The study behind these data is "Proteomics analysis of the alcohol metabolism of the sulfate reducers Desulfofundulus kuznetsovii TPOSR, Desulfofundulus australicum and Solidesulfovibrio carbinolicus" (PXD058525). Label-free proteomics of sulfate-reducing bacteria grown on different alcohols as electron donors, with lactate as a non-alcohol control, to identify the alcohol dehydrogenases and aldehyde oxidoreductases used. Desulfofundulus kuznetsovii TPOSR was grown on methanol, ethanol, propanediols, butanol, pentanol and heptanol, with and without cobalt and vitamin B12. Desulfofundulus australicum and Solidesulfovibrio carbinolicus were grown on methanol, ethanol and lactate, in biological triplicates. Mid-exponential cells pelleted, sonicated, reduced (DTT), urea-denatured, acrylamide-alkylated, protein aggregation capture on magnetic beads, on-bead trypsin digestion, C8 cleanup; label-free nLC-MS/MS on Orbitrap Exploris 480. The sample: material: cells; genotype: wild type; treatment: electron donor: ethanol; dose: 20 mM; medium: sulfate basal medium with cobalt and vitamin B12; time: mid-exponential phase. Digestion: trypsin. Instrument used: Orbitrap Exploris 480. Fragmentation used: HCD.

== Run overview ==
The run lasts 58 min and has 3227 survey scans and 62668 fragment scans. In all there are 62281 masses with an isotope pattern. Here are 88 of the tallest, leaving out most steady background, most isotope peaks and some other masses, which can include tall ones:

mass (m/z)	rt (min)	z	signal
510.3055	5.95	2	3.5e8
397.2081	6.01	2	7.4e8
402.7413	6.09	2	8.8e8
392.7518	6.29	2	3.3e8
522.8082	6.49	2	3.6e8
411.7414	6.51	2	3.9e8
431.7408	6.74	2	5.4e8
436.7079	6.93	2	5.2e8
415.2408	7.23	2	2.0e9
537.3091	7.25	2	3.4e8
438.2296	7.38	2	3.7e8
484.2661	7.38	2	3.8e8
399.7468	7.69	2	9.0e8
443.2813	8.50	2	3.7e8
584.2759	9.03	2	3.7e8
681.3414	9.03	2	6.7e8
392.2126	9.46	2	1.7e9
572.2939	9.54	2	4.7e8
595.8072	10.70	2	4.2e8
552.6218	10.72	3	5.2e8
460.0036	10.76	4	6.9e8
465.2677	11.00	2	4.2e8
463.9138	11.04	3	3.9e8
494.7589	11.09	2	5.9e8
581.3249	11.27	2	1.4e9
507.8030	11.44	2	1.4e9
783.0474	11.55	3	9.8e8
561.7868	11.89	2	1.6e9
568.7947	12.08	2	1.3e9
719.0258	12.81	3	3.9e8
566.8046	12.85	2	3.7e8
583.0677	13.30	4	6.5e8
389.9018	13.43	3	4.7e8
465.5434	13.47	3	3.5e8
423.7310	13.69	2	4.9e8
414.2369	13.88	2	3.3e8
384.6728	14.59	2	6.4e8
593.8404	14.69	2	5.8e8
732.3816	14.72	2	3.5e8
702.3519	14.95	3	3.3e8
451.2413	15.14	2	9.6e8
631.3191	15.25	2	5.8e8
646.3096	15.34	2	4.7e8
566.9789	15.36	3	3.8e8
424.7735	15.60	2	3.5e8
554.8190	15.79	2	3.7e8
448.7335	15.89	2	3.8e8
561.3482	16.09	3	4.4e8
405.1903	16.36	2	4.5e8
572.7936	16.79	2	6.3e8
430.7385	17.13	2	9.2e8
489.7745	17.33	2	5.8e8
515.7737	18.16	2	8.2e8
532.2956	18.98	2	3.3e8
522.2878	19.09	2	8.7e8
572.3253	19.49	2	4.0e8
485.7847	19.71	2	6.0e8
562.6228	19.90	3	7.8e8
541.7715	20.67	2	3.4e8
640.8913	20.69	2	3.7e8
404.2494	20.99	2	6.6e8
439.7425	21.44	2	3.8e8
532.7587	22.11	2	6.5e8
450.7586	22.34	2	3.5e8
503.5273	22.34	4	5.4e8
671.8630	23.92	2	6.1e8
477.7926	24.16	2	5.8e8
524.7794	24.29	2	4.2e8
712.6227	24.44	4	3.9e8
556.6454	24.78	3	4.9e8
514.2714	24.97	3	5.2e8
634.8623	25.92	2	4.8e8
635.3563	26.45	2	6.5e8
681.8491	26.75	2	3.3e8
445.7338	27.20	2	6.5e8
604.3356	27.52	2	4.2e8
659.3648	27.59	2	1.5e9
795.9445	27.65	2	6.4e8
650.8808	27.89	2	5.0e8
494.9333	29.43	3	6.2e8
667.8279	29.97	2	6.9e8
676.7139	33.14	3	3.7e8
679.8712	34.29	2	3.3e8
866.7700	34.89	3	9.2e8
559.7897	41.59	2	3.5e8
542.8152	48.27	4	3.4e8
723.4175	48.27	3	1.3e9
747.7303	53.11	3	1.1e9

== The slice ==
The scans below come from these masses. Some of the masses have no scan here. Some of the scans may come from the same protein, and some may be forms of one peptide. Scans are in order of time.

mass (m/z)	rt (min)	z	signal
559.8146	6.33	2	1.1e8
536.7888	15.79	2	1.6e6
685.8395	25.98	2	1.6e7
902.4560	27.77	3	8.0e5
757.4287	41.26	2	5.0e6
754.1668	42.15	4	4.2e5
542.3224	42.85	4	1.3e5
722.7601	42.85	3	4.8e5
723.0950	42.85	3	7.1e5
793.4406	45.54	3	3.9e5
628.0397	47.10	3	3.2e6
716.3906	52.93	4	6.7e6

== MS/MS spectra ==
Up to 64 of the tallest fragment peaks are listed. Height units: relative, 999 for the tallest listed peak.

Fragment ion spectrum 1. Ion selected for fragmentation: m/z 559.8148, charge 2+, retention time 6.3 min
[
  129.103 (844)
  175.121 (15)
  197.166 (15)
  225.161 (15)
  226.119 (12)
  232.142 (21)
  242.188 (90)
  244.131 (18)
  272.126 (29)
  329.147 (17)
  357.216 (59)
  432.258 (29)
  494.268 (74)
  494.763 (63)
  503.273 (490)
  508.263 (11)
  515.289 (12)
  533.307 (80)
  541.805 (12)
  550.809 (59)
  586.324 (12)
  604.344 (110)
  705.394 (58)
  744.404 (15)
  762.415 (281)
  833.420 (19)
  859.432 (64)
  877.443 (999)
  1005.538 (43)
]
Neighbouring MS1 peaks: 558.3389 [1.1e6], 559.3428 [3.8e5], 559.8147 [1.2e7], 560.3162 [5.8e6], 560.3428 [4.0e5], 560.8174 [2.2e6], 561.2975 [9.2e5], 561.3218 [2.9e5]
Fragment annotation: y(1) at 175.121 | y(2) at 232.142 | y(4) at 432.258 | y(5) at 533.307 | y(6) at 604.344 | y(7) at 705.394 | y(8) at 762.415 | y(9) at 877.443 | y(10) at 1005.538 | y(10)++ at 503.273 | b(2) at 242.188 | b(3) at 357.216 | b(5) at 515.289 | b(6) at 586.324 | y(8)-H2O at 744.404 | y(9)-H2O at 859.432 | y(10)-H2O++ at 494.268 | y(10)-NH3++ at 494.763 | b(2)-NH3 at 225.161 | parent-H2O++ at 550.809 | int(KD) at 244.131
Proposed peptide: IKDGTATTVGR
Match confidence: 99%
Protein: 2-isopropylmalate synthase (leuA, A0A4P6HM07, Solidesulfovibrio carbinolicus)

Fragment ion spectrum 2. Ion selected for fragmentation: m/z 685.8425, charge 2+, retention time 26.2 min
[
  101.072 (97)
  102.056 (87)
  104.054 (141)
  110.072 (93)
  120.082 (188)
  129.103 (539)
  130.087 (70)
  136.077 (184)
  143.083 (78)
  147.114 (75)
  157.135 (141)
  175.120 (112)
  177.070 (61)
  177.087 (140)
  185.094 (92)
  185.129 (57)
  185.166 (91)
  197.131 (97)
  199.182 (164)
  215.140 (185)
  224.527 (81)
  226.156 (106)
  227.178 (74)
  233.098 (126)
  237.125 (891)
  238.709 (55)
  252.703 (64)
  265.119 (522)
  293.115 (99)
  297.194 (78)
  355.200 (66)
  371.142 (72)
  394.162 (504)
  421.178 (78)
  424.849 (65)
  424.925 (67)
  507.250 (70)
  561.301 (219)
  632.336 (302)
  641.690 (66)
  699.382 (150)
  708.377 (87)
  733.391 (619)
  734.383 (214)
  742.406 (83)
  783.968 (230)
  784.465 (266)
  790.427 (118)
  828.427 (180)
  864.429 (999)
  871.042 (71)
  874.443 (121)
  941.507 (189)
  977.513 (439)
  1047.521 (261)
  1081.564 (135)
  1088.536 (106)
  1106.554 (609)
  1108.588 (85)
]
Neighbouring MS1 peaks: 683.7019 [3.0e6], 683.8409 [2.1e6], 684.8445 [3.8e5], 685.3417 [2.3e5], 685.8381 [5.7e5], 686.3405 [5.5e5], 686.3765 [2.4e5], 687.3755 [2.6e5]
Fragment annotation: y(1) at 175.120 | y(5) at 561.301 | y(6) at 632.336 | y(7) at 733.391 | y(8) at 864.429 | y(9) at 977.513 | y(10) at 1106.554 | b(2) at 265.119 | b(3) at 394.162 | b(4) at 507.250 | y(10)-H2O at 1088.536 | a(2) at 237.125 | int(MT) at 233.098 | int(YE) at 293.115 | imm(E) at 102.056 | imm(M) at 104.054 | imm(Y) at 136.077
Proposed peptide: TYEIMTAESIGR
Match confidence: 99%
Protein: 2-isopropylmalate synthase (leuA, A0A4P6HM07, Solidesulfovibrio carbinolicus)

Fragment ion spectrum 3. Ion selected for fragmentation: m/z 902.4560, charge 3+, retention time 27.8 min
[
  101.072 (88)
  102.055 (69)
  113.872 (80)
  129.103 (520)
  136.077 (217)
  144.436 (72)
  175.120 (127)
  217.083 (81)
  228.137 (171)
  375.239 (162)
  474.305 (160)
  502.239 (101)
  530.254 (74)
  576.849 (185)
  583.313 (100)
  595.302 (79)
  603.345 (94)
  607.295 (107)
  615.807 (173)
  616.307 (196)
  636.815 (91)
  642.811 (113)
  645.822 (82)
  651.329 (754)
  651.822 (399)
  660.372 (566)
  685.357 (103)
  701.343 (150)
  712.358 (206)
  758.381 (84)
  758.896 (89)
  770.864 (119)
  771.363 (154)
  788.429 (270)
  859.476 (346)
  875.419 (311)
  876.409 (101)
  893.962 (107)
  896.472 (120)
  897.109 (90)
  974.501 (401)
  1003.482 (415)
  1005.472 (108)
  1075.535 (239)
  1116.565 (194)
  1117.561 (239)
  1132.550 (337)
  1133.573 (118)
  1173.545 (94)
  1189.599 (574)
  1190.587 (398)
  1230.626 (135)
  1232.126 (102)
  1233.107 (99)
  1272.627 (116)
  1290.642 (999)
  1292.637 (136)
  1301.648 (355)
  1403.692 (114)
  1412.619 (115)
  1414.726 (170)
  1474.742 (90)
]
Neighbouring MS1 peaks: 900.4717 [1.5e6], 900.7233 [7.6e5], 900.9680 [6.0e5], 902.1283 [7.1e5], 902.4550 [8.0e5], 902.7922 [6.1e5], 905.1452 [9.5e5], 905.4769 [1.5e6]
Fragment annotation: y(1) at 175.120 | y(3) at 375.239 | y(4) at 474.305 | y(5) at 603.345 | y(6) at 660.372 | y(7) at 788.429 | y(8) at 859.476 | y(9) at 974.501 | y(10) at 1075.535 | y(11) at 1132.550 | y(12) at 1189.599 | y(12)++ at 595.302 | y(13) at 1290.642 | y(13)++ at 645.822 | y(14) at 1403.692 | y(15) at 1474.742 | b(5) at 583.313 | b(6) at 712.358 | b(7) at 875.419 | b(8) at 1003.482 | b(8)++ at 502.239 | b(9) at 1116.565 | b(10) at 1230.626 | b(10)++ at 615.807 | b(11) at 1301.648 | b(11)++ at 651.329 | b(12) at 1414.726 | b(13)++ at 758.381 | y(13)-H2O at 1272.627 | y(13)-H2O++ at 636.815 | y(21)-NH3++ at 1117.561 | b(10)-NH3++ at 607.295 | b(11)-NH3++ at 642.811 | int(TD) at 217.083 | int(IN) at 228.137 | imm(Q) at 101.072 | imm(E) at 102.055 | imm(Y) at 136.077 | b(10)++ iso1 at 616.307
Proposed peptide: KPDLEEYQINAITGGTDAQGEVTVR with an M+1 precursor
Match confidence: 99%
Protein: 2-isopropylmalate synthase (leuA, A0A4P6HM07, Solidesulfovibrio carbinolicus)

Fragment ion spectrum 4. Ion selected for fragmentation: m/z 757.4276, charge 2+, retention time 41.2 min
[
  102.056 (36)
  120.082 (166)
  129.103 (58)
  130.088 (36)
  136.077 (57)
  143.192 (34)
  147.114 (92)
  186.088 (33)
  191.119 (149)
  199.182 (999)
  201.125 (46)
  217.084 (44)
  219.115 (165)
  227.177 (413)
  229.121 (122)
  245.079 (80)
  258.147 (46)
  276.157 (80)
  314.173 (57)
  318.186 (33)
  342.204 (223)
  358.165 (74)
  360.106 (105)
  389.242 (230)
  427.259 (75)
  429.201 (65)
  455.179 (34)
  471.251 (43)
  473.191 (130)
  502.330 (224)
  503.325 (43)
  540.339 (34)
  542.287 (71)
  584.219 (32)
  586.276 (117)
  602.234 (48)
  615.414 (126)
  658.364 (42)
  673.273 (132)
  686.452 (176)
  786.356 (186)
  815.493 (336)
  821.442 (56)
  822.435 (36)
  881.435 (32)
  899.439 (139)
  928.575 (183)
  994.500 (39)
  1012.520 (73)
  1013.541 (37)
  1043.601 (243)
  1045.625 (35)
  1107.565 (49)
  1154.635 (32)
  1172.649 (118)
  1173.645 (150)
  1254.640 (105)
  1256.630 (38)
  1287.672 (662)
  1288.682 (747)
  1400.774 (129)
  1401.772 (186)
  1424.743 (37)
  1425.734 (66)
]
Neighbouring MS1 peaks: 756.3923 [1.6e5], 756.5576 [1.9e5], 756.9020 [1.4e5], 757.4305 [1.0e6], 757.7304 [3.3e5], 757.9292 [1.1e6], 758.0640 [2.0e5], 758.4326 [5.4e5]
Fragment annotation: y(1) at 147.114 | y(2) at 276.157 | y(3) at 389.242 | y(4) at 502.330 | y(5) at 615.414 | y(6) at 686.452 | y(7) at 815.493 | y(8) at 928.575 | y(9) at 1043.601 | y(10) at 1172.649 | y(11) at 1287.672 | y(12) at 1400.774 | b(2) at 227.177 | b(3) at 342.204 | b(4) at 471.251 | b(5) at 586.276 | b(8) at 899.439 | b(9) at 1012.520 | y(1)-H2O at 129.103 | y(1)-NH3 at 130.088 | y(2)-H2O at 258.147 | y(10)-H2O at 1154.635 | b(8)-H2O at 881.435 | b(9)-H2O at 994.500 | a(2) at 199.182 | int(LD-CO) at 201.125 | int(DE-CO) at 217.084 | int(LD) at 229.121 | int(DE) at 245.079 | int(IEA) at 314.173 | int(LDE) at 358.165 | int(DED) at 360.106 | int(IEAL) at 427.259 | int(DIEA) at 429.201 | int(LDED) at 473.191 | imm(E) at 102.056 | y(10) iso1 at 1173.645 | y(11) iso1 at 1288.682 | y(12) iso1 at 1401.772
Proposed peptide: ILDEDIEALILEK
Match confidence: 99%
Protein: 2-isopropylmalate synthase (leuA, A0A4P6HM07, Solidesulfovibrio carbinolicus)
Probable co-eluting peptide: AFVETGQLGIFTNAYFLGGHK, 3+, precursor 757.40. Ions: b(2) at 219.115 | b(3) at 318.186 | y(10) at 1107.565 | y(11) at 1254.640 | y(13) at 1424.743

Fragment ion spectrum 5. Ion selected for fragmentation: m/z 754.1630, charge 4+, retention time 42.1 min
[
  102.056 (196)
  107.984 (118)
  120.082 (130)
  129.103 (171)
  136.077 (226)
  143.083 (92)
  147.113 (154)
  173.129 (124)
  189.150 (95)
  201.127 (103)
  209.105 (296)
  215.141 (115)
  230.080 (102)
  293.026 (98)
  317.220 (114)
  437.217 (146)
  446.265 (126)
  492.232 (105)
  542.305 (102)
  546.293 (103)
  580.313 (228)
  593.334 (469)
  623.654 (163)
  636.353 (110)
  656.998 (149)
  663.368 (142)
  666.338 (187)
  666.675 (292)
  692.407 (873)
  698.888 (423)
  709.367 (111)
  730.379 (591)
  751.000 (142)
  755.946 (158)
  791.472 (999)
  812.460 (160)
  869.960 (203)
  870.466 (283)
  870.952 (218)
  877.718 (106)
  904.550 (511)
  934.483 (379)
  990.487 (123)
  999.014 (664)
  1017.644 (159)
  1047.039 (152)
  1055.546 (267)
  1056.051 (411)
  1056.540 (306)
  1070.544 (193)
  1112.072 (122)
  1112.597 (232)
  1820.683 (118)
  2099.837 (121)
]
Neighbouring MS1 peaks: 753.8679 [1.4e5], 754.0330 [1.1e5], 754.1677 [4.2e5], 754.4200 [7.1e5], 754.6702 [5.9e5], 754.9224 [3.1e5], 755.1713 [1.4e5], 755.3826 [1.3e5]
Fragment annotation: y(1) at 147.113 | y(3) at 317.220 | y(4) at 446.265 | y(5) at 593.334 | y(6) at 692.407 | y(7) at 791.472 | y(8) at 904.550 | y(9) at 1017.644 | b(2) at 209.105 | b(4) at 437.217 | b(6) at 636.353 | b(12)++ at 663.368 | b(13)++ at 698.888 | b(15)++ at 812.460 | b(16)++ at 869.960 | b(16)+++ at 580.313 | b(17)++ at 934.483 | b(18)++ at 999.014 | b(18)+++ at 666.338 | b(19)++ at 1055.546 | y(1)-H2O at 129.103 | b(18)-NH3++ at 990.487 | b(19)-NH3++ at 1047.039 | int(ND) at 230.080 | imm(E) at 102.056 | imm(F) at 120.082 | imm(Y) at 136.077 | b(18)+++ iso1 at 666.675 | b(16)++ iso1 at 870.466 | b(19)++ iso1 at 1056.051
Proposed peptide: HALDAKVKELGYALNDEELLVVFEAVK
Match confidence: 99%
Protein: 2-isopropylmalate synthase (leuA, A0A4P6HM07, Solidesulfovibrio carbinolicus)

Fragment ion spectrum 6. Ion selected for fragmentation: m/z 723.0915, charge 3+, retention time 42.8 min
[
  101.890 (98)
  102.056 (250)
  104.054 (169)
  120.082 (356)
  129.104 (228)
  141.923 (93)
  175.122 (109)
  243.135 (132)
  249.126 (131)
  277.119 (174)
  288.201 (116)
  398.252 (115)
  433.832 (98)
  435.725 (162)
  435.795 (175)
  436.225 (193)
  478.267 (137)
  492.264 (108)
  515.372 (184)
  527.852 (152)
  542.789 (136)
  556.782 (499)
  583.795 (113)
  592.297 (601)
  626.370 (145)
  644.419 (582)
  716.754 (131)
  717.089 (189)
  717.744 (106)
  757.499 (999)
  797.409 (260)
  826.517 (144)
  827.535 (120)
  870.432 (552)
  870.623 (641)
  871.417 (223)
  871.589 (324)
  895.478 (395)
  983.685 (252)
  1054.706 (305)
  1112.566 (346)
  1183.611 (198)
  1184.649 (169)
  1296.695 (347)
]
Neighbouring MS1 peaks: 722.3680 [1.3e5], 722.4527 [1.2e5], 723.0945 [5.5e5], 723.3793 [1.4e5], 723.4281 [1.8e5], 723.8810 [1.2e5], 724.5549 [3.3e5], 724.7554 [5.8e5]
Fragment annotation: y(1) at 175.122 | y(2) at 288.201 | y(4) at 515.372 | y(5) at 644.419 | y(6) at 757.499 | y(7)++ at 435.795 | y(8) at 983.685 | y(9) at 1054.706 | y(9)++ at 527.852 | b(3) at 398.252 | b(5) at 626.370 | b(7) at 870.432 | b(7)++ at 435.725 | b(8)++ at 492.264 | b(9) at 1112.566 | b(9)++ at 556.782 | b(10) at 1183.611 | b(10)++ at 592.297 | b(11) at 1296.695 | b(10)-NH3++ at 583.795 | parent-H2O+++ at 716.754 | parent-NH3+++ at 717.089 | int(IE) at 243.135 | imm(E) at 102.056 | b(7)++ iso1 at 436.225
Proposed peptide: QRILDEDIEALILEKVLR with an M+1 precursor
Match confidence: 99%
Protein: 2-isopropylmalate synthase (leuA, A0A4P6HM07, Solidesulfovibrio carbinolicus)

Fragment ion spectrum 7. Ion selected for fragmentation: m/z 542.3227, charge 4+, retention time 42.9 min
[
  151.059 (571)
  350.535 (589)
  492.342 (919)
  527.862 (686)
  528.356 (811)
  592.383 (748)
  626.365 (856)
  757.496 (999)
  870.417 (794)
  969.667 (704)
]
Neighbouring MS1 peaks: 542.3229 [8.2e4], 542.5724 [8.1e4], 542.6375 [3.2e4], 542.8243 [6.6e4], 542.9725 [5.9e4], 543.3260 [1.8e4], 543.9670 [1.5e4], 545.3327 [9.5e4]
Fragment annotation: y(6) at 757.496 | y(8)++ at 492.342 | y(9)++ at 527.862 | y(10)++ at 592.383 | b(5) at 626.365 | b(7) at 870.417
Proposed peptide: QRILDEDIEALILEKVLR
Match confidence: 90%
Protein: 2-isopropylmalate synthase (leuA, A0A4P6HM07, Solidesulfovibrio carbinolicus)

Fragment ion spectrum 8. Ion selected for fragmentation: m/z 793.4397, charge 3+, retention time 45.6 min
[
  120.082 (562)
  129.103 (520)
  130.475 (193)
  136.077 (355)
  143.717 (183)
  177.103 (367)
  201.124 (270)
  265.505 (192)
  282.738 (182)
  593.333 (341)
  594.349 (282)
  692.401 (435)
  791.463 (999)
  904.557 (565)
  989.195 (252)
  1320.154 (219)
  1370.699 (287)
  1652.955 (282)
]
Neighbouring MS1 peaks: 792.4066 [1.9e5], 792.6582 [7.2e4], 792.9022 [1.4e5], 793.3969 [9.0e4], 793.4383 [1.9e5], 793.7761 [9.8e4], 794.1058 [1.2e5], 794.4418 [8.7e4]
Relative to scan 5, this peptide measures about 635.33 Da lighter. The peaks in common include that scan's y(5), y(6), y(7) and y(8).
Fragment annotation: y(5) at 593.333 | y(6) at 692.401 | y(7) at 791.463 | y(8) at 904.557 | y(1)-H2O at 129.103 | imm(F) at 120.082 | imm(Y) at 136.077
Proposed peptide: VKELGYALNDEELLVVFEAVK
Match confidence: 60%
Alternatives: other 40%
Protein: 2-isopropylmalate synthase (leuA, A0A4P6HM07, Solidesulfovibrio carbinolicus), if the peptide is right

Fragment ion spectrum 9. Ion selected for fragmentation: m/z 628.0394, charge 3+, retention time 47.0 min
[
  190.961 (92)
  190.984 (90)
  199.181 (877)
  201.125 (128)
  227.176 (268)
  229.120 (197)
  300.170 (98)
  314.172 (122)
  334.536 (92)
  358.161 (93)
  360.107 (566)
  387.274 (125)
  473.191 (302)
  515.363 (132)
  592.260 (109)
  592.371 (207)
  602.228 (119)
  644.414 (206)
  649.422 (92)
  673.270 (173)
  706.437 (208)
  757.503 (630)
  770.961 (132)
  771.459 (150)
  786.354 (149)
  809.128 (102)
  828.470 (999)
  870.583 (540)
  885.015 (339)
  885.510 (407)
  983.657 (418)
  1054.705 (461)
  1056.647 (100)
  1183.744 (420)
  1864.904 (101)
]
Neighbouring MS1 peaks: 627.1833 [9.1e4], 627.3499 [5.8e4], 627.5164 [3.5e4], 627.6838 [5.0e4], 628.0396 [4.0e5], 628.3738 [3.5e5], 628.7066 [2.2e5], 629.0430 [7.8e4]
Against scan 4, this peptide measures about 368.26 Da heavier. The peaks in common include scan 4's b(2). Shifted by that mass: that scan's y(1) to 515.363 (y(4) here), y(2) to 644.414 (y(5) here), y(3) to 757.503 (y(6) here), y(4) to 870.583 (y(7) here), y(5) to 983.657 (y(8) here).
Fragment annotation: y(3) at 387.274 | y(4) at 515.363 | y(5) at 644.414 | y(6) at 757.503 | y(7) at 870.583 | y(8) at 983.657 | y(9) at 1054.705 | y(10) at 1183.744 | y(10)++ at 592.371 | y(12)++ at 706.437 | y(13)++ at 770.961 | y(14)++ at 828.470 | y(15)++ at 885.015 | b(2) at 227.176 | a(2) at 199.181 | int(LD-CO) at 201.125 | int(LD) at 229.120 | int(IEA) at 314.172 | int(LDE) at 358.161 | int(DED) at 360.107 | int(LDED) at 473.191 | y(13)++ iso1 at 771.459 | y(15)++ iso1 at 885.510
Proposed peptide: ILDEDIEALILEKVLR
Match confidence: 99%
Protein: 2-isopropylmalate synthase (leuA, A0A4P6HM07, Solidesulfovibrio carbinolicus)

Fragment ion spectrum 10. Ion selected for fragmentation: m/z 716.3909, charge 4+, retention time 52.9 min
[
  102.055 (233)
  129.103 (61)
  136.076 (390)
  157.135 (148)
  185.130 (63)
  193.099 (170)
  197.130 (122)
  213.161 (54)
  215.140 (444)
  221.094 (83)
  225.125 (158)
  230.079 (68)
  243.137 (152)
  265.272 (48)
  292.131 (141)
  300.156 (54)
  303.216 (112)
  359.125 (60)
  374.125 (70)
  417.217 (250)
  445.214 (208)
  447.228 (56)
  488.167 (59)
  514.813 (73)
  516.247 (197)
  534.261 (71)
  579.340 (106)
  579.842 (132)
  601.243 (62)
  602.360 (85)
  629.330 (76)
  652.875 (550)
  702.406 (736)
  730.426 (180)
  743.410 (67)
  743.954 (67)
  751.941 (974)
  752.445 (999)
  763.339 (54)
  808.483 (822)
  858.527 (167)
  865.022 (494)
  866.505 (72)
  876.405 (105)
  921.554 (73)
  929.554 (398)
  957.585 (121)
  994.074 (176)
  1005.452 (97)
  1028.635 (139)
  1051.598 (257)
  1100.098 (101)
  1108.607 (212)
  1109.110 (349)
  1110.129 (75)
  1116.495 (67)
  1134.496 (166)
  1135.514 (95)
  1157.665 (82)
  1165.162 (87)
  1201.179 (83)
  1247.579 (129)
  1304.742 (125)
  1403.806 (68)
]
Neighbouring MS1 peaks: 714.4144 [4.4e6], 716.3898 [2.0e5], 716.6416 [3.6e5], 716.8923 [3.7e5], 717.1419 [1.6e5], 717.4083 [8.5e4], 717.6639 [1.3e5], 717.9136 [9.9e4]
Fragment annotation: y(2) at 303.216 | y(5) at 602.360 | y(6) at 730.426 | y(7) at 858.527 | y(8) at 957.585 | y(9) at 1028.635 | y(9)++ at 514.813 | y(10) at 1157.665 | y(10)++ at 579.340 | y(11) at 1304.742 | y(11)++ at 652.875 | y(12) at 1403.806 | y(12)++ at 702.406 | y(13)++ at 751.941 | y(14)++ at 808.483 | y(15)++ at 865.022 | y(16)++ at 929.554 | y(17)++ at 994.074 | y(18)++ at 1051.598 | y(19)++ at 1108.607 | y(20)++ at 1165.162 | b(2) at 243.137 | b(3) at 300.156 | b(5) at 534.261 | b(8) at 876.405 | b(9) at 1005.452 | b(10) at 1134.496 | b(11) at 1247.579 | y(1)-H2O at 129.103 | y(13)-NH3++ at 743.410 | y(19)-NH3++ at 1100.098 | b(2)-H2O at 225.125 | b(4)-H2O at 445.214 | b(5)-H2O at 516.247 | b(6)-H2O at 629.330 | b(10)-H2O at 1116.495 | a(1) at 102.055 | a(2) at 215.140 | int(AL-CO) at 157.135 | int(AL) at 185.130 | int(GY-CO) at 193.099 | int(LV) at 213.161 | int(GY) at 221.094 | int(ND) at 230.079 | int(GYA) at 292.131 | int(NDE) at 359.125 | int(VFEA) at 447.228 | int(NDEE) at 488.167 | imm(Y) at 136.076 | y(10)++ iso1 at 579.842 | y(13)++ iso1 at 752.445 | y(19)++ iso1 at 1109.110
Proposed peptide: ELGYALNDEELLVVFEAVKQLADRK
Match confidence: 99%
Protein: 2-isopropylmalate synthase (leuA, A0A4P6HM07, Solidesulfovibrio carbinolicus)

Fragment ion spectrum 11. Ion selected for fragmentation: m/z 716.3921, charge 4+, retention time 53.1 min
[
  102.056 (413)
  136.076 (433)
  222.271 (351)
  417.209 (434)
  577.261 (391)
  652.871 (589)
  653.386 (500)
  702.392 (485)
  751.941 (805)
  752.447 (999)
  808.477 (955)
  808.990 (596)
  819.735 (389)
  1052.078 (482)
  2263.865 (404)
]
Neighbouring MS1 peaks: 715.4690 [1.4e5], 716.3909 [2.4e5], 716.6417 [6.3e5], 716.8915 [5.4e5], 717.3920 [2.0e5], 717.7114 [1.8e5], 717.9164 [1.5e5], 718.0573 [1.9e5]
Same precursor as scan 10 and at about the same time. Recurring here: scan 10's y(11)++, y(12)++, y(13)++ and y(14)++.
Fragment annotation: y(11)++ at 652.871 | y(12)++ at 702.392 | y(13)++ at 751.941 | y(14)++ at 808.477 | a(1) at 102.056 | imm(Y) at 136.076 | y(13)++ iso1 at 752.447
Proposed peptide: ELGYALNDEELLVVFEAVKQLADRK
Match confidence: 60%
Alternatives: other 40%
Protein: 2-isopropylmalate synthase (leuA, A0A4P6HM07, Solidesulfovibrio carbinolicus), if the peptide is right

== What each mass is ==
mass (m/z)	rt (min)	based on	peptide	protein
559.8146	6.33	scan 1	IKDGTATTVGR	leuA
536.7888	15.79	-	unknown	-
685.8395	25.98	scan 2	TYEIMTAESIGR	leuA
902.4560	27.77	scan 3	KPDLEEYQINAITGGTDAQGEVTVR with an M+1 precursor	leuA
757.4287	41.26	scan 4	ILDEDIEALILEK	leuA
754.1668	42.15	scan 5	HALDAKVKELGYALNDEELLVVFEAVK	leuA
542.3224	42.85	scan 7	QRILDEDIEALILEKVLR	leuA
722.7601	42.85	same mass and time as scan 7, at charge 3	QRILDEDIEALILEKVLR	leuA
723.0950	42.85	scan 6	QRILDEDIEALILEKVLR with an M+1 precursor	leuA
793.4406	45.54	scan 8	VKELGYALNDEELLVVFEAVK (uncertain)	leuA, if the peptide is right
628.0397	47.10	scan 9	ILDEDIEALILEKVLR	leuA
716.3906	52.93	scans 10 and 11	ELGYALNDEELLVVFEAVKQLADRK	leuA

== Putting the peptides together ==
- Scans 1, 2, 3, 4, 5, 6, 7, 9 and 10: 8 peptides of 2-isopropylmalate synthase (leuA, A0A4P6HM07, Solidesulfovibrio carbinolicus). These scans cover residues 312-323, 337-387 and 445-480 of its 513 residues. Scans 8 and 11 may belong here too.